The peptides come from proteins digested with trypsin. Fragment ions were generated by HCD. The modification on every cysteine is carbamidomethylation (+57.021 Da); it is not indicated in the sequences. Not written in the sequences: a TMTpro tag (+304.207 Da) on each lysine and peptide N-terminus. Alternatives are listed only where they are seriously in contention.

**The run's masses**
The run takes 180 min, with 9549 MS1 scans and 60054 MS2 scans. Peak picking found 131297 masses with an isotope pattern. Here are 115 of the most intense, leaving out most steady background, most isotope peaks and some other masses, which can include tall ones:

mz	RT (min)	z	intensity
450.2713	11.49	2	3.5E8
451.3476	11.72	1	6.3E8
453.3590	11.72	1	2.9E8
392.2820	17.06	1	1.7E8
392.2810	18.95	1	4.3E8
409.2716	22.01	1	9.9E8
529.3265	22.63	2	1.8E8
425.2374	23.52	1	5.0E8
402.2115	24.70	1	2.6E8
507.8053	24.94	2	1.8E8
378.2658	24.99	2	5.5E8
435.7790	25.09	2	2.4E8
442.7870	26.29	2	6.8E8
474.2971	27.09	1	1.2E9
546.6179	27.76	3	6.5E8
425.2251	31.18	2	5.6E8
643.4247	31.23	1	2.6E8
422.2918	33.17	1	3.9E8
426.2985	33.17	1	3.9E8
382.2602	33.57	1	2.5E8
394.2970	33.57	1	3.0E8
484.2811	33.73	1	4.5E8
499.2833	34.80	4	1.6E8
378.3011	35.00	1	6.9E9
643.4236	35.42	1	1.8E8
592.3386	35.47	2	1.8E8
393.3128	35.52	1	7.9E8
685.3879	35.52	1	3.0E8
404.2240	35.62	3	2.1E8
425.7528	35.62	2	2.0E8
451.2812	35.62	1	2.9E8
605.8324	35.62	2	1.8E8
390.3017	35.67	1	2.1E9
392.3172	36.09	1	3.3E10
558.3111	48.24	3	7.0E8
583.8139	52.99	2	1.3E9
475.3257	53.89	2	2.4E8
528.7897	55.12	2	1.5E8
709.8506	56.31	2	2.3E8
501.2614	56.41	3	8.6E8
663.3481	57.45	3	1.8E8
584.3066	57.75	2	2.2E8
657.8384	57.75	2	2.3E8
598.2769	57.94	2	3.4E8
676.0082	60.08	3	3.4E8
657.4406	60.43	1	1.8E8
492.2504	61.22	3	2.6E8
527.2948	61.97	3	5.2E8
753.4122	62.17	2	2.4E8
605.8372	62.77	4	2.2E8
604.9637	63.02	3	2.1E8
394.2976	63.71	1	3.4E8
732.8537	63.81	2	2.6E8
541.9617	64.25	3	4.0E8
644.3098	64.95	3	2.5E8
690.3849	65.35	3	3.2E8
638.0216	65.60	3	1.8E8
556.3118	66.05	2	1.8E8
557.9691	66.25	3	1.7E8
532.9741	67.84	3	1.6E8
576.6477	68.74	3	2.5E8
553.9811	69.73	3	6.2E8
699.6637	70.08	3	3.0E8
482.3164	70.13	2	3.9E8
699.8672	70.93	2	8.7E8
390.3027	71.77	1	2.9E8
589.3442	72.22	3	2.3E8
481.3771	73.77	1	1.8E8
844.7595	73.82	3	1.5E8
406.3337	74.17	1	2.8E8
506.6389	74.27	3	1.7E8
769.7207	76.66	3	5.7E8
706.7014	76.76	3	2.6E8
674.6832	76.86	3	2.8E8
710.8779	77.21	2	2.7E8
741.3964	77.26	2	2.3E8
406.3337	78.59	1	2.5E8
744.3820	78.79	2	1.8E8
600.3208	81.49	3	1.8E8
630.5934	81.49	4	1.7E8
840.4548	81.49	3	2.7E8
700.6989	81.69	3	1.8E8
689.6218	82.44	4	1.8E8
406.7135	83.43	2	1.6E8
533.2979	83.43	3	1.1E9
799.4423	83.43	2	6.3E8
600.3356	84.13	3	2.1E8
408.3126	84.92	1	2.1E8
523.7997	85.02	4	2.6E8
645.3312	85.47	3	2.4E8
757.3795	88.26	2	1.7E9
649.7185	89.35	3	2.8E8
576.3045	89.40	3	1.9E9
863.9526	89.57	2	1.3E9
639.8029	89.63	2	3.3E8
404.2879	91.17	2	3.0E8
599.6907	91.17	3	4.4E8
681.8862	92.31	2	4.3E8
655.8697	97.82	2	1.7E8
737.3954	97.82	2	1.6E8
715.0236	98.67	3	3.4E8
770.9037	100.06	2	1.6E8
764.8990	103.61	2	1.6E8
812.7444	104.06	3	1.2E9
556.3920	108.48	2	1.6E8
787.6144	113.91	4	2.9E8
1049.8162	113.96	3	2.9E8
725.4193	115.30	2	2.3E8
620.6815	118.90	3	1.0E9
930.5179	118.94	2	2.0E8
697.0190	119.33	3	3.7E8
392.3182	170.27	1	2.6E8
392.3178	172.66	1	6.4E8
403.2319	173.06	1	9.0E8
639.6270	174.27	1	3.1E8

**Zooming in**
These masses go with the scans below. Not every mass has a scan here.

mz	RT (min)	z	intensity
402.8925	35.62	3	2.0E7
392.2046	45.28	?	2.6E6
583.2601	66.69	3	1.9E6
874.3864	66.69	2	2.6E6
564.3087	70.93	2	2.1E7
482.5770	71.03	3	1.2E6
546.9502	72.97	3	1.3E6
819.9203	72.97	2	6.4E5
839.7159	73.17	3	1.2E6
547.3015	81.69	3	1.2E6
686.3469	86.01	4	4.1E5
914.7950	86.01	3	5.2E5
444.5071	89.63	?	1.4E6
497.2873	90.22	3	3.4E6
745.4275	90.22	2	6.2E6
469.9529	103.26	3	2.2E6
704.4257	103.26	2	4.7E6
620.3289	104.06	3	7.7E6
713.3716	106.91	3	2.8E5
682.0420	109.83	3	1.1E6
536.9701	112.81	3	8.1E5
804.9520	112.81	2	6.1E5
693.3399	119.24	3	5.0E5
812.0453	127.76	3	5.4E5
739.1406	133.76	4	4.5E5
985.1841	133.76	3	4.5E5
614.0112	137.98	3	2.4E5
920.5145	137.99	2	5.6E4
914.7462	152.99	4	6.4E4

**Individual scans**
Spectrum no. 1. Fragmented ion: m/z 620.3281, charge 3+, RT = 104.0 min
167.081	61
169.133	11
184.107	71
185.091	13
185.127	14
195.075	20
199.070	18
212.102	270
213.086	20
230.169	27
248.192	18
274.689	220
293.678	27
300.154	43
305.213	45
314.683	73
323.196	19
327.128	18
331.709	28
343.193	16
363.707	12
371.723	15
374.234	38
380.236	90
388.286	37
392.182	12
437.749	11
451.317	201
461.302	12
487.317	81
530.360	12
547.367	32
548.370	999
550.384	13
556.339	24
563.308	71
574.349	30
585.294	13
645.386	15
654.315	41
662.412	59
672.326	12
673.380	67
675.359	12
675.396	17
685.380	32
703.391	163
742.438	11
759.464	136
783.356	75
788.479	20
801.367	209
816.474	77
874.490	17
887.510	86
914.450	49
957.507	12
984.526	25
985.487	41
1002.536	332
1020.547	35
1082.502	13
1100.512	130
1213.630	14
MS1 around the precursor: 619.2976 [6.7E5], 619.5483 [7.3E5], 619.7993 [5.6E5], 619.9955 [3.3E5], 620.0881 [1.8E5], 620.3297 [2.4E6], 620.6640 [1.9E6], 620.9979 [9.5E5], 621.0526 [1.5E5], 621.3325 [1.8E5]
Best hit: S(+79.97)LSELADPNPK
ID confidence: 98%
Peak assignments: 184.107: PN-CO internal; 185.091: DP-CO internal; 185.127: LA internal; 212.102: PN internal; 213.086: DP internal; 274.689: y2++; 300.154: LAD internal; 305.213: cleaved tag; 323.196: y3-NH3++; 327.128: DPN internal; 331.709: y3++; 371.723: y4-NH3++; 380.236: y4++; 437.749: y5++; 451.317: y1; 487.317: b2-H3PO4; 530.360: y2-H2O; 548.370: y2; 574.349: b3-H3PO4; 585.294: b2; 645.386: y3-NH3; 654.315: b3-H2O; 662.412: y3; 672.326: b3; 685.380: y10-H2O++; 703.391: b4-H3PO4; 742.438: y4-NH3; 759.464: y4; 783.356: b4-H2O; 801.367: b4; 816.474: b5-H3PO4; 874.490: y5; 887.510: b6-H3PO4; 914.450: b5; 985.487: b6; 1002.536: b7-H3PO4; 1082.502: b7-H2O; 1100.512: b7; 1213.630: b9-H3PO4

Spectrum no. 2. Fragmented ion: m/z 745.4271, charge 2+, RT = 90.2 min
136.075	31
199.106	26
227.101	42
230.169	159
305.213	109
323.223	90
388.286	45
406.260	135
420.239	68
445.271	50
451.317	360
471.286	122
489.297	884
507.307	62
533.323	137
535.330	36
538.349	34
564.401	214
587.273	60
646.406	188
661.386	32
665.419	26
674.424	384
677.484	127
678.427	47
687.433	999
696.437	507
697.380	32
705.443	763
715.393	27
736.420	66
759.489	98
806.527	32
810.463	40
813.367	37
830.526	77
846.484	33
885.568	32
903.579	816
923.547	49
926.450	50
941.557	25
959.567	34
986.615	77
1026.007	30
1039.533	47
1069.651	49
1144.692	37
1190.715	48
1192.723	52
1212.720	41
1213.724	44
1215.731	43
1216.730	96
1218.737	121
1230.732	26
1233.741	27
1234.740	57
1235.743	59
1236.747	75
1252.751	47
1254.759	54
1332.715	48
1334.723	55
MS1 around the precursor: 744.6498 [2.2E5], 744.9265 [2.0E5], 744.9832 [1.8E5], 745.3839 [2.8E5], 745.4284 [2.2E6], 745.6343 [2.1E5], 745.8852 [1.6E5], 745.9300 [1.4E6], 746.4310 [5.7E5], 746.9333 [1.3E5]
Best hit: TT(+79.97)PEIIK
ID confidence: 99%
Peak assignments: 199.106: PE-CO internal; 227.101: PE internal; 305.213: cleaved tag; 406.260: b1; 451.317: y1; 489.297: b2-H3PO4; 564.401: y2; 587.273: b2; 677.484: y3; 696.437: prec-H3PO4++; 715.393: b4-H3PO4; 736.420: prec-H2O++; 806.527: y4; 813.367: b4; 885.568: y5-H2O; 903.579: y5; 926.450: b5; 941.557: b6-H3PO4; 986.615: y6-H3PO4; 1039.533: b6

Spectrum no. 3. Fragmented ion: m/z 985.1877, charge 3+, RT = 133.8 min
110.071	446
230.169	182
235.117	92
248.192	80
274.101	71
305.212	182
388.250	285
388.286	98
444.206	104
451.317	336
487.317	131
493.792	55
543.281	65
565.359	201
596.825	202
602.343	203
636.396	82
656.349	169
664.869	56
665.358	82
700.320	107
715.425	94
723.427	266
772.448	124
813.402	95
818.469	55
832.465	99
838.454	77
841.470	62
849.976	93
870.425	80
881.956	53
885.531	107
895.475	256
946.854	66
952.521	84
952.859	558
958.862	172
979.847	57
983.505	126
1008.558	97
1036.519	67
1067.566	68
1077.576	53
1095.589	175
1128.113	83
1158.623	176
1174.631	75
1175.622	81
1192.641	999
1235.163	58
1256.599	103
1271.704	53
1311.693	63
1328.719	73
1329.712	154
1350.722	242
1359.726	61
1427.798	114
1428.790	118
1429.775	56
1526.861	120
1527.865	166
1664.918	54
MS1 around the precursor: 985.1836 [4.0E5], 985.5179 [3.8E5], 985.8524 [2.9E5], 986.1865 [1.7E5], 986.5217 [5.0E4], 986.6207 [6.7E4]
Best hit: T(+79.97)VDLGLTGDLGVVHPSLGDSANK
ID confidence: 99%
Peak assignments: 110.071: imm. H; 235.117: HP internal; 274.101: TGD internal; 305.212: cleaved tag; 451.317: y1; 487.317: b2-H3PO4; 565.359: y2; 596.825: y9++; 602.343: b3-H3PO4; 636.396: y3; 656.349: y10-H2O++; 665.358: y10++; 700.320: b3; 715.425: b4-H3PO4; 723.427: y4; 772.448: b5-H3PO4; 813.402: b4; 832.465: b14-H3PO4++; 838.454: y5; 870.425: b5; 885.531: b6-H3PO4; 895.475: y6; 952.521: prec-H3PO4+++; 983.505: b6; 1008.558: y7; 1077.576: y8-H2O; 1095.589: y8; 1158.623: b9-H3PO4; 1174.631: y9-H2O; 1175.622: y9-NH3; 1192.641: y9; 1256.599: b9; 1271.704: b10-H3PO4; 1311.693: y10-H2O; 1328.719: b11-H3PO4; 1329.712: y10; 1427.798: b12-H3PO4; 1428.790: b12-H3PO4 13C; 1526.861: b13-H3PO4; 1527.865: b13-H3PO4 13C

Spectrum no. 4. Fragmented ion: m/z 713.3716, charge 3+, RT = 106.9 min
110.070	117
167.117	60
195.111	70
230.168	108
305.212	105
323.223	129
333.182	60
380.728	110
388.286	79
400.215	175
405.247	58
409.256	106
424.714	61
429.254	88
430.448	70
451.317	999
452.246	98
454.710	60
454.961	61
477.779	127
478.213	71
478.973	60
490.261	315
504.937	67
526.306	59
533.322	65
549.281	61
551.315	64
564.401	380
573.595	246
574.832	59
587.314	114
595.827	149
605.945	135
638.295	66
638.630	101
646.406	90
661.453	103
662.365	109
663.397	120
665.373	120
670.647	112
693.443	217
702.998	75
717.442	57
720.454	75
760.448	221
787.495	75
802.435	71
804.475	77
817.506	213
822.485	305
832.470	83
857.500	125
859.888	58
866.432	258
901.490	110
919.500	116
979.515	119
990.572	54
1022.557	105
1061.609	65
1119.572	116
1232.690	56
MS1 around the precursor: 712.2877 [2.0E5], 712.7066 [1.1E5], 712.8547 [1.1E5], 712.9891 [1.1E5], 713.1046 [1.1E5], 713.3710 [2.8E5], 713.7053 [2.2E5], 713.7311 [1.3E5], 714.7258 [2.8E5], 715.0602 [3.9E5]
Best hit: M(+15.99)VNSNLAS(+79.97)VEELK
ID confidence: 99%
Peak assignments: 305.212: cleaved tag; 451.317: y1; 452.246: b1; 551.315: b2; 564.401: y2; 693.443: y3; 802.435: b5-CH4SO; 804.475: y4-H2O; 822.485: y4; 866.432: b5; 979.515: b6; 990.572: y6-H3PO4; 1061.609: y7-H3PO4; 1119.572: b8-H3PO4

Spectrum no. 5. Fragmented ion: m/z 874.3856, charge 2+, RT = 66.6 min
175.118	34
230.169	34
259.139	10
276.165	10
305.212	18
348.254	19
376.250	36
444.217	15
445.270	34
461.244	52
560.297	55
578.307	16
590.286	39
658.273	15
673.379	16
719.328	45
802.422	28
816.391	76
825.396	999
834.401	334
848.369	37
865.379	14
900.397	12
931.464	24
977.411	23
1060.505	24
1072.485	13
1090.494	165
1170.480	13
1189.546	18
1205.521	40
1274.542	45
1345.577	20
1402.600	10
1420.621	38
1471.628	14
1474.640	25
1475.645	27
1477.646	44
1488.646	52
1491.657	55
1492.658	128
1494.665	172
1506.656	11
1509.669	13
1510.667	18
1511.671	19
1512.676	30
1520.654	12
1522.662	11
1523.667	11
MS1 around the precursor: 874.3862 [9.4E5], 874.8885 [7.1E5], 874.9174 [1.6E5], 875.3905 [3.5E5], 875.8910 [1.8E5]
Best hit: AS(+79.97)DLEEEENATR
ID confidence: 99%
Peak assignments: 175.118: y1; 259.139: y2-NH3; 276.165: y2; 305.212: cleaved tag; 348.254: a1; 376.250: b1; 444.217: y4-NH3; 445.270: b2-H3PO4; 461.244: y4; 560.297: b3-H3PO4; 590.286: y5; 658.273: b3; 673.379: b4-H3PO4; 719.328: y6; 802.422: b5-H3PO4; 825.396: prec-H3PO4++; 848.369: y7; 865.379: prec-H2O++; 900.397: b5; 931.464: b6-H3PO4; 977.411: y8; 1060.505: b7-H3PO4; 1072.485: y9-H2O; 1090.494: y9; 1189.546: b8-H3PO4; 1205.521: y10; 1274.542: y11-H3PO4

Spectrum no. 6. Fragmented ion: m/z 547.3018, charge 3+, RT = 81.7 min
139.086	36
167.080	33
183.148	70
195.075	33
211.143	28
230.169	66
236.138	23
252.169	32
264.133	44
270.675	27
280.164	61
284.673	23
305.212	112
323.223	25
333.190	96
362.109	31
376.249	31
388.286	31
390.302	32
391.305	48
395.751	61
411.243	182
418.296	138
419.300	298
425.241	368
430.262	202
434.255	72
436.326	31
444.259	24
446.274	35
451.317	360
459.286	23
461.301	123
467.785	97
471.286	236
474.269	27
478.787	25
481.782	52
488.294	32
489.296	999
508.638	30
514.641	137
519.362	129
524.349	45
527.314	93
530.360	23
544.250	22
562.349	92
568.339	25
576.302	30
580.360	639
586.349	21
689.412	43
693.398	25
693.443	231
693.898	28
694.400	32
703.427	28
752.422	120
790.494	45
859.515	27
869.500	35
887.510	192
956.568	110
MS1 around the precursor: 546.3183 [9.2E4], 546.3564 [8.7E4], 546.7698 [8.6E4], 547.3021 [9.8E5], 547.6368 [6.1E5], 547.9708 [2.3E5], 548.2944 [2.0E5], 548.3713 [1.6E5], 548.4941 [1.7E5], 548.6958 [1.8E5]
Best hit: PSPPS(+79.97)PIEK
ID confidence: 50%
Competing matches: PSPPS(+79.97)PLEK (confidence 50%)
The sequence fits with Ile and with Leu.
Peak assignments for the first candidate: 183.148: PI-CO internal; 211.143: PI internal; 305.212: cleaved tag; 362.109: PPS(+79.97) internal; 395.751: y4++; 430.262: y5-H3PO4++; 451.317: y1; 461.301: a2; 471.286: b2-H2O; 478.787: y6-H3PO4++; 489.296: b2; 514.641: prec-H3PO4+++; 527.314: y7-H3PO4++; 562.349: y2-H2O; 568.339: b3-H2O; 576.302: y7++; 580.360: y2; 586.349: b3; 693.443: y3; 752.422: b5-H3PO4; 790.494: y4; 859.515: y5-H3PO4; 956.568: y6-H3PO4

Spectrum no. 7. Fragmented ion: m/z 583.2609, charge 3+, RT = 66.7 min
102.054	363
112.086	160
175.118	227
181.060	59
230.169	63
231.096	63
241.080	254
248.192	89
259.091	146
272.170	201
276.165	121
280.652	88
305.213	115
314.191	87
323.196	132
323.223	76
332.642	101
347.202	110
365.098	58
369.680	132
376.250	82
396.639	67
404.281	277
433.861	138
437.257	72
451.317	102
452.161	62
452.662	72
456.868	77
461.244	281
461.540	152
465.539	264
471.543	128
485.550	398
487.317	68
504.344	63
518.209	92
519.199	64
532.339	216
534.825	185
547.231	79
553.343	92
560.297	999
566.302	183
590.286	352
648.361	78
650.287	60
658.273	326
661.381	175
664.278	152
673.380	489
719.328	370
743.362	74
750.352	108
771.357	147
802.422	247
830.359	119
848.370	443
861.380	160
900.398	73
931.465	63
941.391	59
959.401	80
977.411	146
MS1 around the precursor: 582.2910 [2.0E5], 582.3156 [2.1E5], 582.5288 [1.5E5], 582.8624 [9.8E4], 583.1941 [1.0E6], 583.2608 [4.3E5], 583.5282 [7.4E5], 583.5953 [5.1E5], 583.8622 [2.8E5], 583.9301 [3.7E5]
Same neutral mass as scan 5, in a different charge state and at about the same time. Shared peaks include scan 5's b5, y1, y2, y4, y5, y6, y7 and y8.
Best hit: AS(+79.97)DLEEEENATR
ID confidence: 99%
Peak assignments: 102.054: imm. E; 112.086: imm. R-NH3; 175.118: y1; 231.096: EE-CO internal; 241.080: EE-H2O internal; 259.091: EE internal; 276.165: y2; 305.213: cleaved tag; 347.202: y3; 376.250: b1; 461.244: y4; 560.297: b3-H3PO4; 590.286: y5; 658.273: b3; 673.380: b4-H3PO4; 719.328: y6; 743.362: a4; 771.357: b4; 802.422: b5-H3PO4; 830.359: y7-H2O; 848.370: y7; 900.398: b5; 931.465: b6-H3PO4; 959.401: y8-H2O; 977.411: y8

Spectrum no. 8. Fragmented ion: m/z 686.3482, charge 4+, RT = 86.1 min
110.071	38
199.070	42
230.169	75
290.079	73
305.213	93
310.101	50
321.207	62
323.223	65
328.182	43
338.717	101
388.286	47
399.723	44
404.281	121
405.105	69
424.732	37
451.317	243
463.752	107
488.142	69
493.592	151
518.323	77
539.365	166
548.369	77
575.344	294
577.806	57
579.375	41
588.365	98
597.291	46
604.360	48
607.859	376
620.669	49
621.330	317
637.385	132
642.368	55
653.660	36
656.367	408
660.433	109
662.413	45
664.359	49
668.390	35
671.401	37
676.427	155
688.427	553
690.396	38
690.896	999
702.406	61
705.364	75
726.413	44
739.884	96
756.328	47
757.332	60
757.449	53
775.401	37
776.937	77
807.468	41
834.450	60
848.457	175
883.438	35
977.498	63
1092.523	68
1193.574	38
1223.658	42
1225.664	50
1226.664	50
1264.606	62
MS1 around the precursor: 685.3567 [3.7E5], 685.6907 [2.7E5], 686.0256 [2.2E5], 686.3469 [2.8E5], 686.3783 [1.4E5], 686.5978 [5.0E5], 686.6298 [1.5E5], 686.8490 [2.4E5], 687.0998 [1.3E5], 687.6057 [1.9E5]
Best hit: VNGLCEDTAPS(+79.97)PGRVEPQK
ID confidence: 98%
Peak assignments: 290.079: CE internal; 305.213: cleaved tag; 338.717: y3++; 404.281: b1; 405.105: CED internal; 451.317: y1; 493.592: y10+++; 518.323: b2; 575.344: b3; 579.375: y2; 607.859: y8++; 642.368: y9-H3PO4++; 660.433: a4; 671.401: b4-NH3; 676.427: y3; 688.427: b4; 690.896: y10-H3PO4++; 726.413: y11-H3PO4++; 739.884: y10++; 775.401: y11++; 776.937: y12-H3PO4++; 834.450: y13-H3PO4++; 848.457: b5; 883.438: y13++; 977.498: b6; 1092.523: b7; 1193.574: b8; 1264.606: b9

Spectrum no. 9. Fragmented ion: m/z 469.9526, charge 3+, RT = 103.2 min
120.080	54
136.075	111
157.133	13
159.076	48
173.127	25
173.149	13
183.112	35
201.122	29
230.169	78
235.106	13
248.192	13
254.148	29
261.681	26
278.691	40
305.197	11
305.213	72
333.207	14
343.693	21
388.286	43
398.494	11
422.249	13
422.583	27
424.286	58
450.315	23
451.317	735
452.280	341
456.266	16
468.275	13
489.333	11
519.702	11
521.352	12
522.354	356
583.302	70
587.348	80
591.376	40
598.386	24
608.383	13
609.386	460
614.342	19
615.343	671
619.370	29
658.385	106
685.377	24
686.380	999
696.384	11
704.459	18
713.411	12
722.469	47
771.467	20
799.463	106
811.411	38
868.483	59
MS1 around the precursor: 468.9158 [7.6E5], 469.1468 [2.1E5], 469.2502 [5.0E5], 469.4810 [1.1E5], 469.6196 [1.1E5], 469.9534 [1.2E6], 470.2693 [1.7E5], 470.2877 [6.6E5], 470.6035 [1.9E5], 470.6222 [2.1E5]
Best hit: FYALSAK
ID confidence: 98%
Peak assignments: 120.080: imm. F; 136.075: imm. Y; 159.076: SA internal; 173.127: LS-CO internal; 183.112: LS-H2O internal; 201.122: LS internal; 235.106: YA internal; 261.681: y2++; 305.197: y3++; 305.213: cleaved tag; 424.286: a1; 451.317: y1; 452.280: b1; 522.354: y2; 587.348: a2; 591.376: y3-H2O; 609.386: y3; 615.343: b2; 658.385: a3; 686.380: b3; 704.459: y4-H2O; 722.469: y4; 771.467: a4; 799.463: b4; 868.483: b5-H2O

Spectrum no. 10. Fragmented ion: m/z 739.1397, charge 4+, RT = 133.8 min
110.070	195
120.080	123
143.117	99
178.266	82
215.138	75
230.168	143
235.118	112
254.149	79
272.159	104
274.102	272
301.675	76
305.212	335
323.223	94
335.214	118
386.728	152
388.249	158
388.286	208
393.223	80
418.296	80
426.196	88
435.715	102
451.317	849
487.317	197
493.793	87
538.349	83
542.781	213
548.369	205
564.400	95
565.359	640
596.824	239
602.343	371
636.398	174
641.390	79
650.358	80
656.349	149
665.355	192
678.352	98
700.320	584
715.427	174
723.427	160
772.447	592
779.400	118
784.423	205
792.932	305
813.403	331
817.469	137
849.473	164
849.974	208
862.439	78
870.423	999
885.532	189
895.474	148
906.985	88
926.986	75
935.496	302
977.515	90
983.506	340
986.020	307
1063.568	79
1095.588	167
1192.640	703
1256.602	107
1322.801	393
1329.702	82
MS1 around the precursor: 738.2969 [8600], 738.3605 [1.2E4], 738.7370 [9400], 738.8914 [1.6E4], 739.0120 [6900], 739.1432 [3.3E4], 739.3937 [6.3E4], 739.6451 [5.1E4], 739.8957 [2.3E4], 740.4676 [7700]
The same neutral mass as scan 3, in a different charge state and at about the same time. Recurring here: scan 3's y3, y4, y6, y8, y9, y9++, y10 and y10++.
Best hit: T(+79.97)VDLGLTGDLGVVHPSLGDSANK
ID confidence: 99%
Peak assignments: 110.070: imm. H; 215.138: LT internal; 235.118: HP internal; 254.149: GLT-H2O internal; 272.159: GLT internal; 274.102: TGD internal; 305.212: cleaved tag; 393.223: GVVH internal; 451.317: y1; 487.317: b2-H3PO4; 565.359: y2; 596.824: y9++; 602.343: b3-H3PO4; 636.398: y3; 656.349: y10-H2O++; 665.355: y10++; 700.320: b3; 715.427: b4-H3PO4; 723.427: y4; 772.447: b5-H3PO4; 784.423: y13-NH3++; 792.932: y13++; 813.403: b4; 849.473: y14++; 849.974: y14++ 13C; 870.423: b5; 885.532: b6-H3PO4; 895.474: y6; 906.985: y15++; 926.986: y16-NH3++; 935.496: y16++; 977.515: y17-NH3++; 983.506: b6; 986.020: y17++; 1095.588: y8; 1192.640: y9; 1256.602: b9; 1329.702: y10

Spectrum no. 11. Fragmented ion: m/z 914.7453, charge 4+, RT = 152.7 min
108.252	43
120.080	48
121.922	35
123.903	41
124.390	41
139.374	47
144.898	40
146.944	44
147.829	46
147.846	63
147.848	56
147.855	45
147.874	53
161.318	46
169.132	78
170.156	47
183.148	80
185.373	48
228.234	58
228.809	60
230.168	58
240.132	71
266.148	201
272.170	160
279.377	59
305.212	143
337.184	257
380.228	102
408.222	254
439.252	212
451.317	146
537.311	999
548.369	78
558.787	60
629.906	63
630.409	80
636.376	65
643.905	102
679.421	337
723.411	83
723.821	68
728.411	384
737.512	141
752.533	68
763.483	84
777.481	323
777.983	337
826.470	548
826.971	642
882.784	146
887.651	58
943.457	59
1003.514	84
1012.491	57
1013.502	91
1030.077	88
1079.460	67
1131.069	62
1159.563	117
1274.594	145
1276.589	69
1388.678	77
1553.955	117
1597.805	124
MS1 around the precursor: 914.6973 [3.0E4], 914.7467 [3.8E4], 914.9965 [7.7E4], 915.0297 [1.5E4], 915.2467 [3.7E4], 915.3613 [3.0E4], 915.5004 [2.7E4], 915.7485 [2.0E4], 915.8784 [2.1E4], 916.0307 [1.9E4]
Best hit: KPAAGLS(+79.97)AAPVPPAAAPLLDFSSDSVPPAPR
ID confidence: 80%
Peak assignments: 120.080: imm. F; 240.132: PAA internal; 266.148: PPA internal; 272.170: y2; 305.212: cleaved tag; 337.184: PPAA internal; 408.222: PPAAA internal; 439.252: PLLD internal; 537.311: y5; 636.376: y6; 643.905: b8-H3PO4++; 679.421: b9-H3PO4++; 723.411: y7; 728.411: b9++; 737.512: b1; 777.481: b11-H3PO4++; 777.983: b11-H3PO4++ 13C; 826.470: b11++; 826.971: b11++ 13C; 1012.491: y10; 1030.077: b16++; 1159.563: y11; 1274.594: y12; 1553.955: b11-H3PO4; 1597.805: y15

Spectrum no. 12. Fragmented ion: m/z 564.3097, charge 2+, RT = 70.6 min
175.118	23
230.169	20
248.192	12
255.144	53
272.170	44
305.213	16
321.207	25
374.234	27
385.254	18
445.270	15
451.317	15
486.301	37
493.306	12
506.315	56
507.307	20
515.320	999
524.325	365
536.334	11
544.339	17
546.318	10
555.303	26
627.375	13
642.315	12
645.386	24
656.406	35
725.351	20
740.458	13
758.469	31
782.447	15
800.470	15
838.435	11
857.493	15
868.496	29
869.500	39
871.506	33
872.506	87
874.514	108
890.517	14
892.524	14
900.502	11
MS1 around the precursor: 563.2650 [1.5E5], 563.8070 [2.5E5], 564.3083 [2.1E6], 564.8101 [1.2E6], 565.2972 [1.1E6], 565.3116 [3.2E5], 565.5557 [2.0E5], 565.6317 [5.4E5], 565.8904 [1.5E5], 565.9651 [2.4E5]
Best hit: S(+79.97)AVTLPR
ID confidence: 99%
Peak assignments: 175.118: y1; 255.144: y2-NH3; 272.170: y2; 305.213: cleaved tag; 385.254: y3; 445.270: b2-H3PO4; 486.301: y4; 515.320: prec-H3PO4++; 544.339: b3-H3PO4; 555.303: prec-H2O++; 642.315: b3; 645.386: b4-H3PO4; 656.406: y6; 725.351: b4-H2O; 758.469: b5-H3PO4; 838.435: b5-H2O

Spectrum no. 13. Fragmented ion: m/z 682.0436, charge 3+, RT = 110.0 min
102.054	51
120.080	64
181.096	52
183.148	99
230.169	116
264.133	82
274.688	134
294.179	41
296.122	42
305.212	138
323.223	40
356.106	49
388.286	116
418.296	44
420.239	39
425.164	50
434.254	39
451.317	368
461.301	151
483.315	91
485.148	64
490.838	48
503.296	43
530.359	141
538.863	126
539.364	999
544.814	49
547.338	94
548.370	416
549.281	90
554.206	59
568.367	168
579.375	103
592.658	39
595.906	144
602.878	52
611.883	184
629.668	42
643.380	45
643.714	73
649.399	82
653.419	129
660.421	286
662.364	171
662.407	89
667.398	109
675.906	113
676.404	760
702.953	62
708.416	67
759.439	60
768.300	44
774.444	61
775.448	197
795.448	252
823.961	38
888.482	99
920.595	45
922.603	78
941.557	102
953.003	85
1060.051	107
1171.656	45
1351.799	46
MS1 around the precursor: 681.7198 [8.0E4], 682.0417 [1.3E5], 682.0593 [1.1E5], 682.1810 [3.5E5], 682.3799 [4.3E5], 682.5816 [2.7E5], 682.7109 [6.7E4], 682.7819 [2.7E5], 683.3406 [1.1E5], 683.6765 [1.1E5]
Best hit: EILPTT(+79.97)PISEQK
ID confidence: 95%
Competing matches: EILPT(+79.97)TPISEQK (confidence 5%)
Same sequence; the site is what is uncertain.
Peak assignments for the first candidate: 102.054: imm. E; 305.212: cleaved tag; 434.254: b1; 451.317: y1; 503.296: y6++; 544.814: y7-H3PO4++; 547.338: b2; 579.375: y2; 660.421: b3; 708.416: y3; 795.448: y4; 941.557: b6-H3PO4

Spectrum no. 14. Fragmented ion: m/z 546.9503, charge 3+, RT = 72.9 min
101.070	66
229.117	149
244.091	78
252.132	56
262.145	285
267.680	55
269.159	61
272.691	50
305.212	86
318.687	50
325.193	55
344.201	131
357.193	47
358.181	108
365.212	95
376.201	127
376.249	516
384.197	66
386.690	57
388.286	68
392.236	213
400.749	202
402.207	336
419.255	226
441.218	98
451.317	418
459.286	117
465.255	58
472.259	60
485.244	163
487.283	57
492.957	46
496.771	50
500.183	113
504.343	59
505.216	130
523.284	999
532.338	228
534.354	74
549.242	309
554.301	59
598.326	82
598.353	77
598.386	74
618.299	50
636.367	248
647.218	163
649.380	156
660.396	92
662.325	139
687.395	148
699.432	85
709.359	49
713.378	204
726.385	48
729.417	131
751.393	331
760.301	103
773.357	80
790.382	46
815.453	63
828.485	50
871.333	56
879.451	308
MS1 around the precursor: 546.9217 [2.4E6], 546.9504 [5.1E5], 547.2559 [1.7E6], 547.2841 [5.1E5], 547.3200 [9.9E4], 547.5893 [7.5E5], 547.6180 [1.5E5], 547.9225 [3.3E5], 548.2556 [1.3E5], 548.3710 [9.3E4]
Best hit: NLQS(+79.97)VDM(+15.99)K
ID confidence: 99%
Peak assignments: 101.070: imm. Q; 305.212: cleaved tag; 325.193: y3-CH4SO++; 357.193: y3++; 419.255: b1; 451.317: y1; 504.343: a2; 532.338: b2; 534.354: y2-CH4SO; 598.353: y2; 649.380: y3-CH4SO; 660.396: b3; 713.378: y3; 729.417: b4-H3PO4; 828.485: b5-H3PO4

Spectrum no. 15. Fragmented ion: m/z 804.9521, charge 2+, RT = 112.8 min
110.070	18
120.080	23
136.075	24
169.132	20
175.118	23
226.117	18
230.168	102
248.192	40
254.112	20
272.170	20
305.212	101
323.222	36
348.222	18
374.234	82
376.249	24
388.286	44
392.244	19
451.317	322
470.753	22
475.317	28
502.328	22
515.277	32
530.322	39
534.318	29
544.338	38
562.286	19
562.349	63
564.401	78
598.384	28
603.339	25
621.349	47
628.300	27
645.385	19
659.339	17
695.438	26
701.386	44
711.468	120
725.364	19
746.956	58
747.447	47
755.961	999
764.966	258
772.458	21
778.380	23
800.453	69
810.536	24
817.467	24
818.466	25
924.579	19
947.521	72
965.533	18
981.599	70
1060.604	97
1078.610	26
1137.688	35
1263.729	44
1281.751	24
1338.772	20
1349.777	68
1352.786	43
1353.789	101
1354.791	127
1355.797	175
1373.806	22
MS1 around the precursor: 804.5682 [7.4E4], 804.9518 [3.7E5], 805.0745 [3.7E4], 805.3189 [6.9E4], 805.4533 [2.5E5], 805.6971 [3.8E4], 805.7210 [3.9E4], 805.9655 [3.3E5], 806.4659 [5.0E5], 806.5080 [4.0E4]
Best hit: S(+79.97)GVGNVFIK
ID confidence: 98%
Peak assignments: 120.080: imm. F; 305.212: cleaved tag; 451.317: y1; 530.322: b3-H3PO4; 564.401: y2; 628.300: b3; 701.386: b5-H3PO4; 711.468: y3; 755.961: prec-H3PO4++; 800.453: b6-H3PO4; 810.536: y4; 924.579: y5; 947.521: b7-H3PO4; 981.599: y6; 1060.604: b8-H3PO4; 1137.688: y8

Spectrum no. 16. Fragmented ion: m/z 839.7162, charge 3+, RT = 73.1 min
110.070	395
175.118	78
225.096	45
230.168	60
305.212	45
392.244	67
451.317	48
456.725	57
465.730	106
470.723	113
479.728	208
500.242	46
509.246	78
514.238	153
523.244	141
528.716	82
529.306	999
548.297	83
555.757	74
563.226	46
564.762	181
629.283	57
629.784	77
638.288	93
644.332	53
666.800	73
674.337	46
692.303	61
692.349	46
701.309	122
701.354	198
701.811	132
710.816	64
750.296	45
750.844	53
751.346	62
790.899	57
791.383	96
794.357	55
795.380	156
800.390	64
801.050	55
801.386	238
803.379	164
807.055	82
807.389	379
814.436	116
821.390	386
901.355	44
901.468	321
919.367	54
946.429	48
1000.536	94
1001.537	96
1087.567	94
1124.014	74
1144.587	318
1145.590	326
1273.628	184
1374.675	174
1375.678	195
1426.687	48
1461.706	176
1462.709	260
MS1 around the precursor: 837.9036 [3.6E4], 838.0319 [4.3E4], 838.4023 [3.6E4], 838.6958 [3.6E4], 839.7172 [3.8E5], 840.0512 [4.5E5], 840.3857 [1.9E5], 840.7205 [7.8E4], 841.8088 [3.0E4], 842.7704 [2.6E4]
Best hit: SS(+79.97)SGSEHSTEGSVSLGDGPLSR
ID confidence: 45%
Competing matches: SSS(+79.97)GSEHSTEGSVSLGDGPLSR (confidence 35%); SSSGS(+79.97)EHSTEGSVSLGDGPLSR (confidence 10%); S(+79.97)SSGSEHSTEGSVSLGDGPLSR (confidence 5%)
Same sequence; the site is what is uncertain.
Peak assignments for the first candidate: 110.070: imm. H; 175.118: y1; 225.096: HS internal; 305.212: cleaved tag; 392.244: b1; 479.728: b7-H3PO4++; 523.244: b8-H3PO4++; 528.716: b7++; 529.306: y5; 548.297: b3-H3PO4; 563.226: b8-H2O++; 638.288: b10-H3PO4++; 644.332: y6; 666.800: b11-H3PO4++; 692.349: b5-H3PO4; 701.354: y7; 750.296: b12-H2O++; 807.055: prec-H3PO4+++; 814.436: y8; 821.390: b6-H3PO4; 901.355: b6-H2O; 901.468: y9; 919.367: b6; 1000.536: y10; 1001.537: y10 13C; 1087.567: y11; 1144.587: y12; 1145.590: y12 13C; 1273.628: y13; 1374.675: y14; 1375.678: y14 13C; 1461.706: y15; 1462.709: y15 13C

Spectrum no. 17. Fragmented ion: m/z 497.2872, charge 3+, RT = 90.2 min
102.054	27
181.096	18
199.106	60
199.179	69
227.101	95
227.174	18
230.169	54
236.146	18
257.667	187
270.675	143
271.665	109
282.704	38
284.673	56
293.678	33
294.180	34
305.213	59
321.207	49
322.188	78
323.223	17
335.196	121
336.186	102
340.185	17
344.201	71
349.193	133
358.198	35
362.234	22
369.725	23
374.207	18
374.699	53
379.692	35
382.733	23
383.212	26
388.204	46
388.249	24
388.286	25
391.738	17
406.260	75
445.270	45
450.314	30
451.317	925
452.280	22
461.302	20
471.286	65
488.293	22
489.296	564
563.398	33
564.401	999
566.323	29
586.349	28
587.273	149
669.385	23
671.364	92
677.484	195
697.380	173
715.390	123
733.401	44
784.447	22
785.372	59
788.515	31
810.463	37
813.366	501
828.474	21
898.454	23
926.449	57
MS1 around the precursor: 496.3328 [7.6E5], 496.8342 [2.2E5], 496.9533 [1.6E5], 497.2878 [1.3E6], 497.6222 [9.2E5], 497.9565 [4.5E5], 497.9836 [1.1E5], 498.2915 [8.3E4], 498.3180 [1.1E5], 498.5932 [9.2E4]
The same neutral mass as scan 2, at another charge and at about the same time. Recurring here: scan 2's b1, b2, b4, b5, y1, y2 and y3.
Best hit: TT(+79.97)PEIIK
ID confidence: 99%
Peak assignments: 102.054: imm. E; 199.106: PE-CO internal; 199.179: II-CO internal; 227.101: PE internal; 227.174: II internal; 282.704: y2++; 305.213: cleaved tag; 340.185: PEI internal; 406.260: b1; 451.317: y1; 489.296: b2-H3PO4; 564.401: y2; 586.349: b3-H3PO4; 587.273: b2; 677.484: y3; 715.390: b4-H3PO4; 785.372: a4; 788.515: y4-H2O; 813.366: b4; 828.474: b5-H3PO4; 898.454: a5; 926.449: b5

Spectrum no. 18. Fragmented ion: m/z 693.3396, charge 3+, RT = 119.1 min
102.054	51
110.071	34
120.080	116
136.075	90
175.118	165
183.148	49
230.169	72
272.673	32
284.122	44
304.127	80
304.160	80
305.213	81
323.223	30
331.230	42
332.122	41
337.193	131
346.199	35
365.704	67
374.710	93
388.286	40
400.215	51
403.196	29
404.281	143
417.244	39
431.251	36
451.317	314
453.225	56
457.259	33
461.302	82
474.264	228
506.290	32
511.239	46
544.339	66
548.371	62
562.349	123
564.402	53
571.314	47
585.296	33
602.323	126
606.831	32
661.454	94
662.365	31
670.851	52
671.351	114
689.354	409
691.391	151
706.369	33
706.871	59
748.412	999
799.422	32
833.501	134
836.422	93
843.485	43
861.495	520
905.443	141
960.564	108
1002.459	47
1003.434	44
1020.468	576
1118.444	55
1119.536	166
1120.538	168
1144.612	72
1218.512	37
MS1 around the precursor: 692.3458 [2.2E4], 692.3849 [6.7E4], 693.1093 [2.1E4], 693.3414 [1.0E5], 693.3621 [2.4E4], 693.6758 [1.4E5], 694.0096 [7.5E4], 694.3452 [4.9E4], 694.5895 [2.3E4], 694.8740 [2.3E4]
Best hit: VGTEGLVDS(+79.97)FSQGLER
ID confidence: 99%
Peak assignments: 102.054: imm. E; 120.080: imm. F; 175.118: y1; 304.160: y2; 305.213: cleaved tag; 400.215: y3-NH3; 404.281: b1; 417.244: y3; 453.225: y8-H3PO4++; 461.302: b2; 474.264: y4; 544.339: b3-H2O; 562.349: b3; 585.296: y5-NH3; 602.323: y5; 689.354: y6; 691.391: b4; 748.412: b5; 833.501: a6; 836.422: y7; 843.485: b6-H2O; 861.495: b6; 905.443: y8-H3PO4; 960.564: b7; 1020.468: y9-H3PO4; 1118.444: y9; 1119.536: y10-H3PO4; 1120.538: y10-H3PO4 13C; 1144.612: b9-H3PO4

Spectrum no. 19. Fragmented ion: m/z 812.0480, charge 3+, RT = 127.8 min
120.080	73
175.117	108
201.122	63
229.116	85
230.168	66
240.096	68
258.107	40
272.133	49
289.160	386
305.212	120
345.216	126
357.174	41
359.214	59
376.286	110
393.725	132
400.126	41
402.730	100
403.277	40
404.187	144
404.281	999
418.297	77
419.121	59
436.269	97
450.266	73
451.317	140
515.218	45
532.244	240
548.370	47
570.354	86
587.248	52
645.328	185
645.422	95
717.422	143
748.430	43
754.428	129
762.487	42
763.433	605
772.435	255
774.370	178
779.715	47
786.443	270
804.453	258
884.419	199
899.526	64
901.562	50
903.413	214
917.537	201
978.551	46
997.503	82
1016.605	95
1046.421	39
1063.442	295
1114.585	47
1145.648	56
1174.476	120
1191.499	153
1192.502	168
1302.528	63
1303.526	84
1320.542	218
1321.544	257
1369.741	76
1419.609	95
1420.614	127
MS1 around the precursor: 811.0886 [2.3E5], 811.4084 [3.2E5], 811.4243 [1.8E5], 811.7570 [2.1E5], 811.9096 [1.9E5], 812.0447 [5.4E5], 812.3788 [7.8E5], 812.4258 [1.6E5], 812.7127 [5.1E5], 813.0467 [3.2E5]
Best hit: VPS(+79.97)FSIVEQCEEIQDNR
ID confidence: 98%
Peak assignments: 120.080: imm. F; 175.117: y1; 201.122: SI internal; 229.116: VE internal; 240.096: EQ-H2O internal; 258.107: EQ internal; 272.133: y2-NH3; 289.160: y2; 305.212: cleaved tag; 357.174: VEQ internal; 376.286: a1; 404.187: y3; 404.281: b1; 419.121: CEE internal; 515.218: y4-NH3; 532.244: y4; 570.354: b3-H3PO4; 587.248: y9-H2O++; 645.328: y5; 717.422: b4-H3PO4; 774.370: y6; 804.453: b5-H3PO4; 884.419: b5-H2O; 903.413: y7; 917.537: b6-H3PO4; 997.503: b6-H2O; 1016.605: b7-H3PO4; 1046.421: y8-NH3; 1063.442: y8; 1114.585: b7; 1145.648: b8-H3PO4; 1174.476: y9-NH3; 1191.499: y9; 1192.502: y9 13C; 1302.528: y10-H2O; 1303.526: y10-NH3; 1320.542: y10; 1321.544: y10 13C; 1419.609: y11; 1420.614: y11 13C

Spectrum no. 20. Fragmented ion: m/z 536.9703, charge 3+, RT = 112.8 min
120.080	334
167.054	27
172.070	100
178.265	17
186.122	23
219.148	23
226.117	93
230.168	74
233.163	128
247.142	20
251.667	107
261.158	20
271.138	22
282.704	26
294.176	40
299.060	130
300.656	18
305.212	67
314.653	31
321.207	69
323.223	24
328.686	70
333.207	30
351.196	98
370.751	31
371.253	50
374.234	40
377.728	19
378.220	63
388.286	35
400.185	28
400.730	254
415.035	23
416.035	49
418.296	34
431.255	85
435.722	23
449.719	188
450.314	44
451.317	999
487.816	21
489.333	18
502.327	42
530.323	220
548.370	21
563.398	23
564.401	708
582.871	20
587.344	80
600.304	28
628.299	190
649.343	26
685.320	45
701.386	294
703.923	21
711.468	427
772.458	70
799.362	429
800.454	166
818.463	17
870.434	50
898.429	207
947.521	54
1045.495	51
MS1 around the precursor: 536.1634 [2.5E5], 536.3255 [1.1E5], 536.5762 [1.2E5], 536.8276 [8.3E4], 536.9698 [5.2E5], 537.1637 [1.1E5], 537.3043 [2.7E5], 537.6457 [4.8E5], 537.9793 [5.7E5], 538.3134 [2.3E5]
Same neutral mass as scan 15, in a different charge state and at about the same time. Shared peaks include scan 15's b3, y1, y2 and y3.
Best hit: S(+79.97)GVGNVFIK
ID confidence: 99%
Peak assignments: 120.080: imm. F; 172.070: GN internal; 219.148: VF-CO internal; 233.163: FI-CO internal; 247.142: VF internal; 261.158: FI internal; 271.138: VGN internal; 282.704: y2++; 305.212: cleaved tag; 431.255: b2-H3PO4; 451.317: y1; 530.323: b3-H3PO4; 564.401: y2; 587.344: b4-H3PO4; 600.304: a3; 628.299: b3; 685.320: b4; 701.386: b5-H3PO4; 711.468: y3; 799.362: b5; 800.454: b6-H3PO4; 870.434: a6; 898.429: b6; 947.521: b7-H3PO4; 1045.495: b7

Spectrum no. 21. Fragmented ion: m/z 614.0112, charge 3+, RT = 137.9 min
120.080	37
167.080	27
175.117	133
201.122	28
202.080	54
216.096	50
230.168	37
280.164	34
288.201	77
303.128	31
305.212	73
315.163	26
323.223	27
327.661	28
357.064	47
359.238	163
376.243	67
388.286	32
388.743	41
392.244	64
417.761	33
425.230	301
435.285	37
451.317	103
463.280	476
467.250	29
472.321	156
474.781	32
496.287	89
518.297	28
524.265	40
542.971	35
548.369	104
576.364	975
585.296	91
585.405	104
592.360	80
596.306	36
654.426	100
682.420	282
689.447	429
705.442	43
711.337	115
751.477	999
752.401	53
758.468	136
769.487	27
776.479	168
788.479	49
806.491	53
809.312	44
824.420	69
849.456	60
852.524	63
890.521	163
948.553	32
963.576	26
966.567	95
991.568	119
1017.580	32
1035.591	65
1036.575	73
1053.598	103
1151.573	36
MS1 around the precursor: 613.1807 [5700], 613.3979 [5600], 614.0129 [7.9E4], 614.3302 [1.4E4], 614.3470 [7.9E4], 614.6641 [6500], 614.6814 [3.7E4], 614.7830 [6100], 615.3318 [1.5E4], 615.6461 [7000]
Best hit: SAILSNTPS(+79.97)LLALR
ID confidence: 99%
Peak assignments: 175.117: y1; 201.122: LS internal; 202.080: SN internal; 216.096: NT internal; 288.201: y2; 303.128: SNT internal; 305.212: cleaved tag; 315.163: LSN internal; 359.238: y3; 376.243: y7-H3PO4++; 392.244: b1; 425.230: y7++; 435.285: a2; 463.280: b2; 472.321: y4; 524.265: y9-NH3++; 548.369: a3; 576.364: b3; 585.405: y5; 654.426: y6-H3PO4; 689.447: b4; 751.477: y7-H3PO4; 752.401: y6; 758.468: b5-H2O; 776.479: b5; 849.456: y7; 852.524: y8-H3PO4; 890.521: b6; 963.576: a7; 966.567: y9-H3PO4; 991.568: b7; 1053.598: y10-H3PO4; 1151.573: y10

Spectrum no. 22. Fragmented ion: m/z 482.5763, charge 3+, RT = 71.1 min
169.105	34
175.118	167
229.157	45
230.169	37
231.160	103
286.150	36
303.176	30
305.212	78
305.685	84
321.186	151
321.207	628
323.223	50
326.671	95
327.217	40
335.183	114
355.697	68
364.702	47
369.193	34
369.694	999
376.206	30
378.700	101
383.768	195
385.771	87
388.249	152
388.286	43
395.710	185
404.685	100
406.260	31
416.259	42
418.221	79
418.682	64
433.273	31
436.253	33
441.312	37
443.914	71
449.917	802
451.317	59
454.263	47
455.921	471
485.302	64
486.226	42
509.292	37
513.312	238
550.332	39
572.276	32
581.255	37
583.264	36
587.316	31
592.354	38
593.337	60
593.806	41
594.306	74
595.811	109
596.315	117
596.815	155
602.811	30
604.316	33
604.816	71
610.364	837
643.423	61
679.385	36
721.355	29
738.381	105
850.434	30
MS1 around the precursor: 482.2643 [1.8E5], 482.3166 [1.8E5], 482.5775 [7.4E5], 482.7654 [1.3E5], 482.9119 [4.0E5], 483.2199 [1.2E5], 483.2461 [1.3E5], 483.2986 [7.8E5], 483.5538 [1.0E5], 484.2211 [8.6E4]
Best hit: MRSSS(+79.97)LPGAR
ID confidence: 65%
Competing matches: MRSS(+79.97)SLPGAR (confidence 25%)
Same sequence; the site is what is uncertain.
Peak assignments for the first candidate: 175.118: y1; 286.150: y3-NH3; 303.176: y3; 305.212: cleaved tag; 335.183: y7-H3PO4++; 378.700: y8-H3PO4++; 418.221: b5-H3PO4++; 418.682: y8-H2O++; 436.253: b1; 449.917: prec-H3PO4+++; 513.312: y5; 572.276: b7++; 587.316: b9-H3PO4++; 592.354: b2; 679.385: b3

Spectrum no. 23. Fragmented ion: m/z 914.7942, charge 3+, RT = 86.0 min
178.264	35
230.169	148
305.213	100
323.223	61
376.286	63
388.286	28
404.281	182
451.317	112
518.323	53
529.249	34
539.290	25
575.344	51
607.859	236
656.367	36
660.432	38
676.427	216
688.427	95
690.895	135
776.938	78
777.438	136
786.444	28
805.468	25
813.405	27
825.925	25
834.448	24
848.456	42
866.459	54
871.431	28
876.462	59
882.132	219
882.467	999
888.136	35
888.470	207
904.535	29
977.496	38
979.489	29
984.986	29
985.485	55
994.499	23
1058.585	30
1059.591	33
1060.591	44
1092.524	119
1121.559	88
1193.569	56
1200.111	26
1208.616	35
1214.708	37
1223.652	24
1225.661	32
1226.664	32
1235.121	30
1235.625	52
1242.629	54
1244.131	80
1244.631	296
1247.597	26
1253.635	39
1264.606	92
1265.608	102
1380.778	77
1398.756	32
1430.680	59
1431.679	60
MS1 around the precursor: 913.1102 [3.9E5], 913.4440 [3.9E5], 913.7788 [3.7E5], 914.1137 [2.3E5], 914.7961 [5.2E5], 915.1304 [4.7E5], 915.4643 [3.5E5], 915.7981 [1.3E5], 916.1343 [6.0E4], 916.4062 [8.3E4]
The same neutral mass as scan 8, at another charge and at about the same time. Recurring here: that scan's b5, b6, b7, b8, b9, y1, y3 and y8++.
Best hit: VNGLCEDTAPS(+79.97)PGRVEPQK
ID confidence: 99%
Peak assignments: 305.213: cleaved tag; 376.286: a1; 404.281: b1; 451.317: y1; 518.323: b2; 539.290: PGRVE internal; 575.344: b3; 607.859: y8++; 660.432: a4; 676.427: y3; 688.427: b4; 690.895: y10-H3PO4++; 776.938: y12-H3PO4++; 777.438: y12-H3PO4++ 13C; 805.468: y4; 825.925: y12++; 834.448: y13-H3PO4++; 848.456: b5; 882.132: prec-H3PO4+++; 904.535: y5; 977.496: b6; 984.986: b16-H3PO4++; 985.485: b16-H3PO4++ 13C; 1092.524: b7; 1193.569: b8; 1214.708: y8; 1264.606: b9; 1265.608: b9 13C; 1380.778: y10-H3PO4; 1430.680: b11-H3PO4; 1431.679: b11-H3PO4 13C

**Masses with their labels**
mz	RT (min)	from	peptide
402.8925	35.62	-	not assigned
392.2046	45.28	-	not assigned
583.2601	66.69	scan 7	AS(+79.97)DLEEEENATR
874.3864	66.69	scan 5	AS(+79.97)DLEEEENATR
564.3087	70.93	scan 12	S(+79.97)AVTLPR
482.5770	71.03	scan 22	MRSSS(+79.97)LPGAR (site uncertain)
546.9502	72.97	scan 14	NLQS(+79.97)VDM(+15.99)K
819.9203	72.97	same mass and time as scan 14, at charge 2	NLQS(+79.97)VDM(+15.99)K
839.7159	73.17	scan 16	SS(+79.97)SGSEHSTEGSVSLGDGPLSR (site uncertain)
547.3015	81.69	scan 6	PSPPS(+79.97)PIEK (I or L uncertain)
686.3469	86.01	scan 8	VNGLCEDTAPS(+79.97)PGRVEPQK
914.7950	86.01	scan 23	VNGLCEDTAPS(+79.97)PGRVEPQK
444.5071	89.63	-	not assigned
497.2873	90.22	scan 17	TT(+79.97)PEIIK
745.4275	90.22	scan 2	TT(+79.97)PEIIK
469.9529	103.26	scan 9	FYALSAK
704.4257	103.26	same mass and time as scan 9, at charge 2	FYALSAK
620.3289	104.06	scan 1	S(+79.97)LSELADPNPK
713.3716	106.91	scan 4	M(+15.99)VNSNLAS(+79.97)VEELK
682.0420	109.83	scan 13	EILPTT(+79.97)PISEQK (site uncertain)
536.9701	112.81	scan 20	S(+79.97)GVGNVFIK
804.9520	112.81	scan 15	S(+79.97)GVGNVFIK
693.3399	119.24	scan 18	VGTEGLVDS(+79.97)FSQGLER
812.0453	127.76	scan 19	VPS(+79.97)FSIVEQCEEIQDNR
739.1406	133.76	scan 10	T(+79.97)VDLGLTGDLGVVHPSLGDSANK
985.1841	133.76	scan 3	T(+79.97)VDLGLTGDLGVVHPSLGDSANK
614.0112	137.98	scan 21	SAILSNTPS(+79.97)LLALR
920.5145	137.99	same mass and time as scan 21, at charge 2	SAILSNTPS(+79.97)LLALR
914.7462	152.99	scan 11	KPAAGLS(+79.97)AAPVPPAAAPLLDFSSDSVPPAPR (uncertain)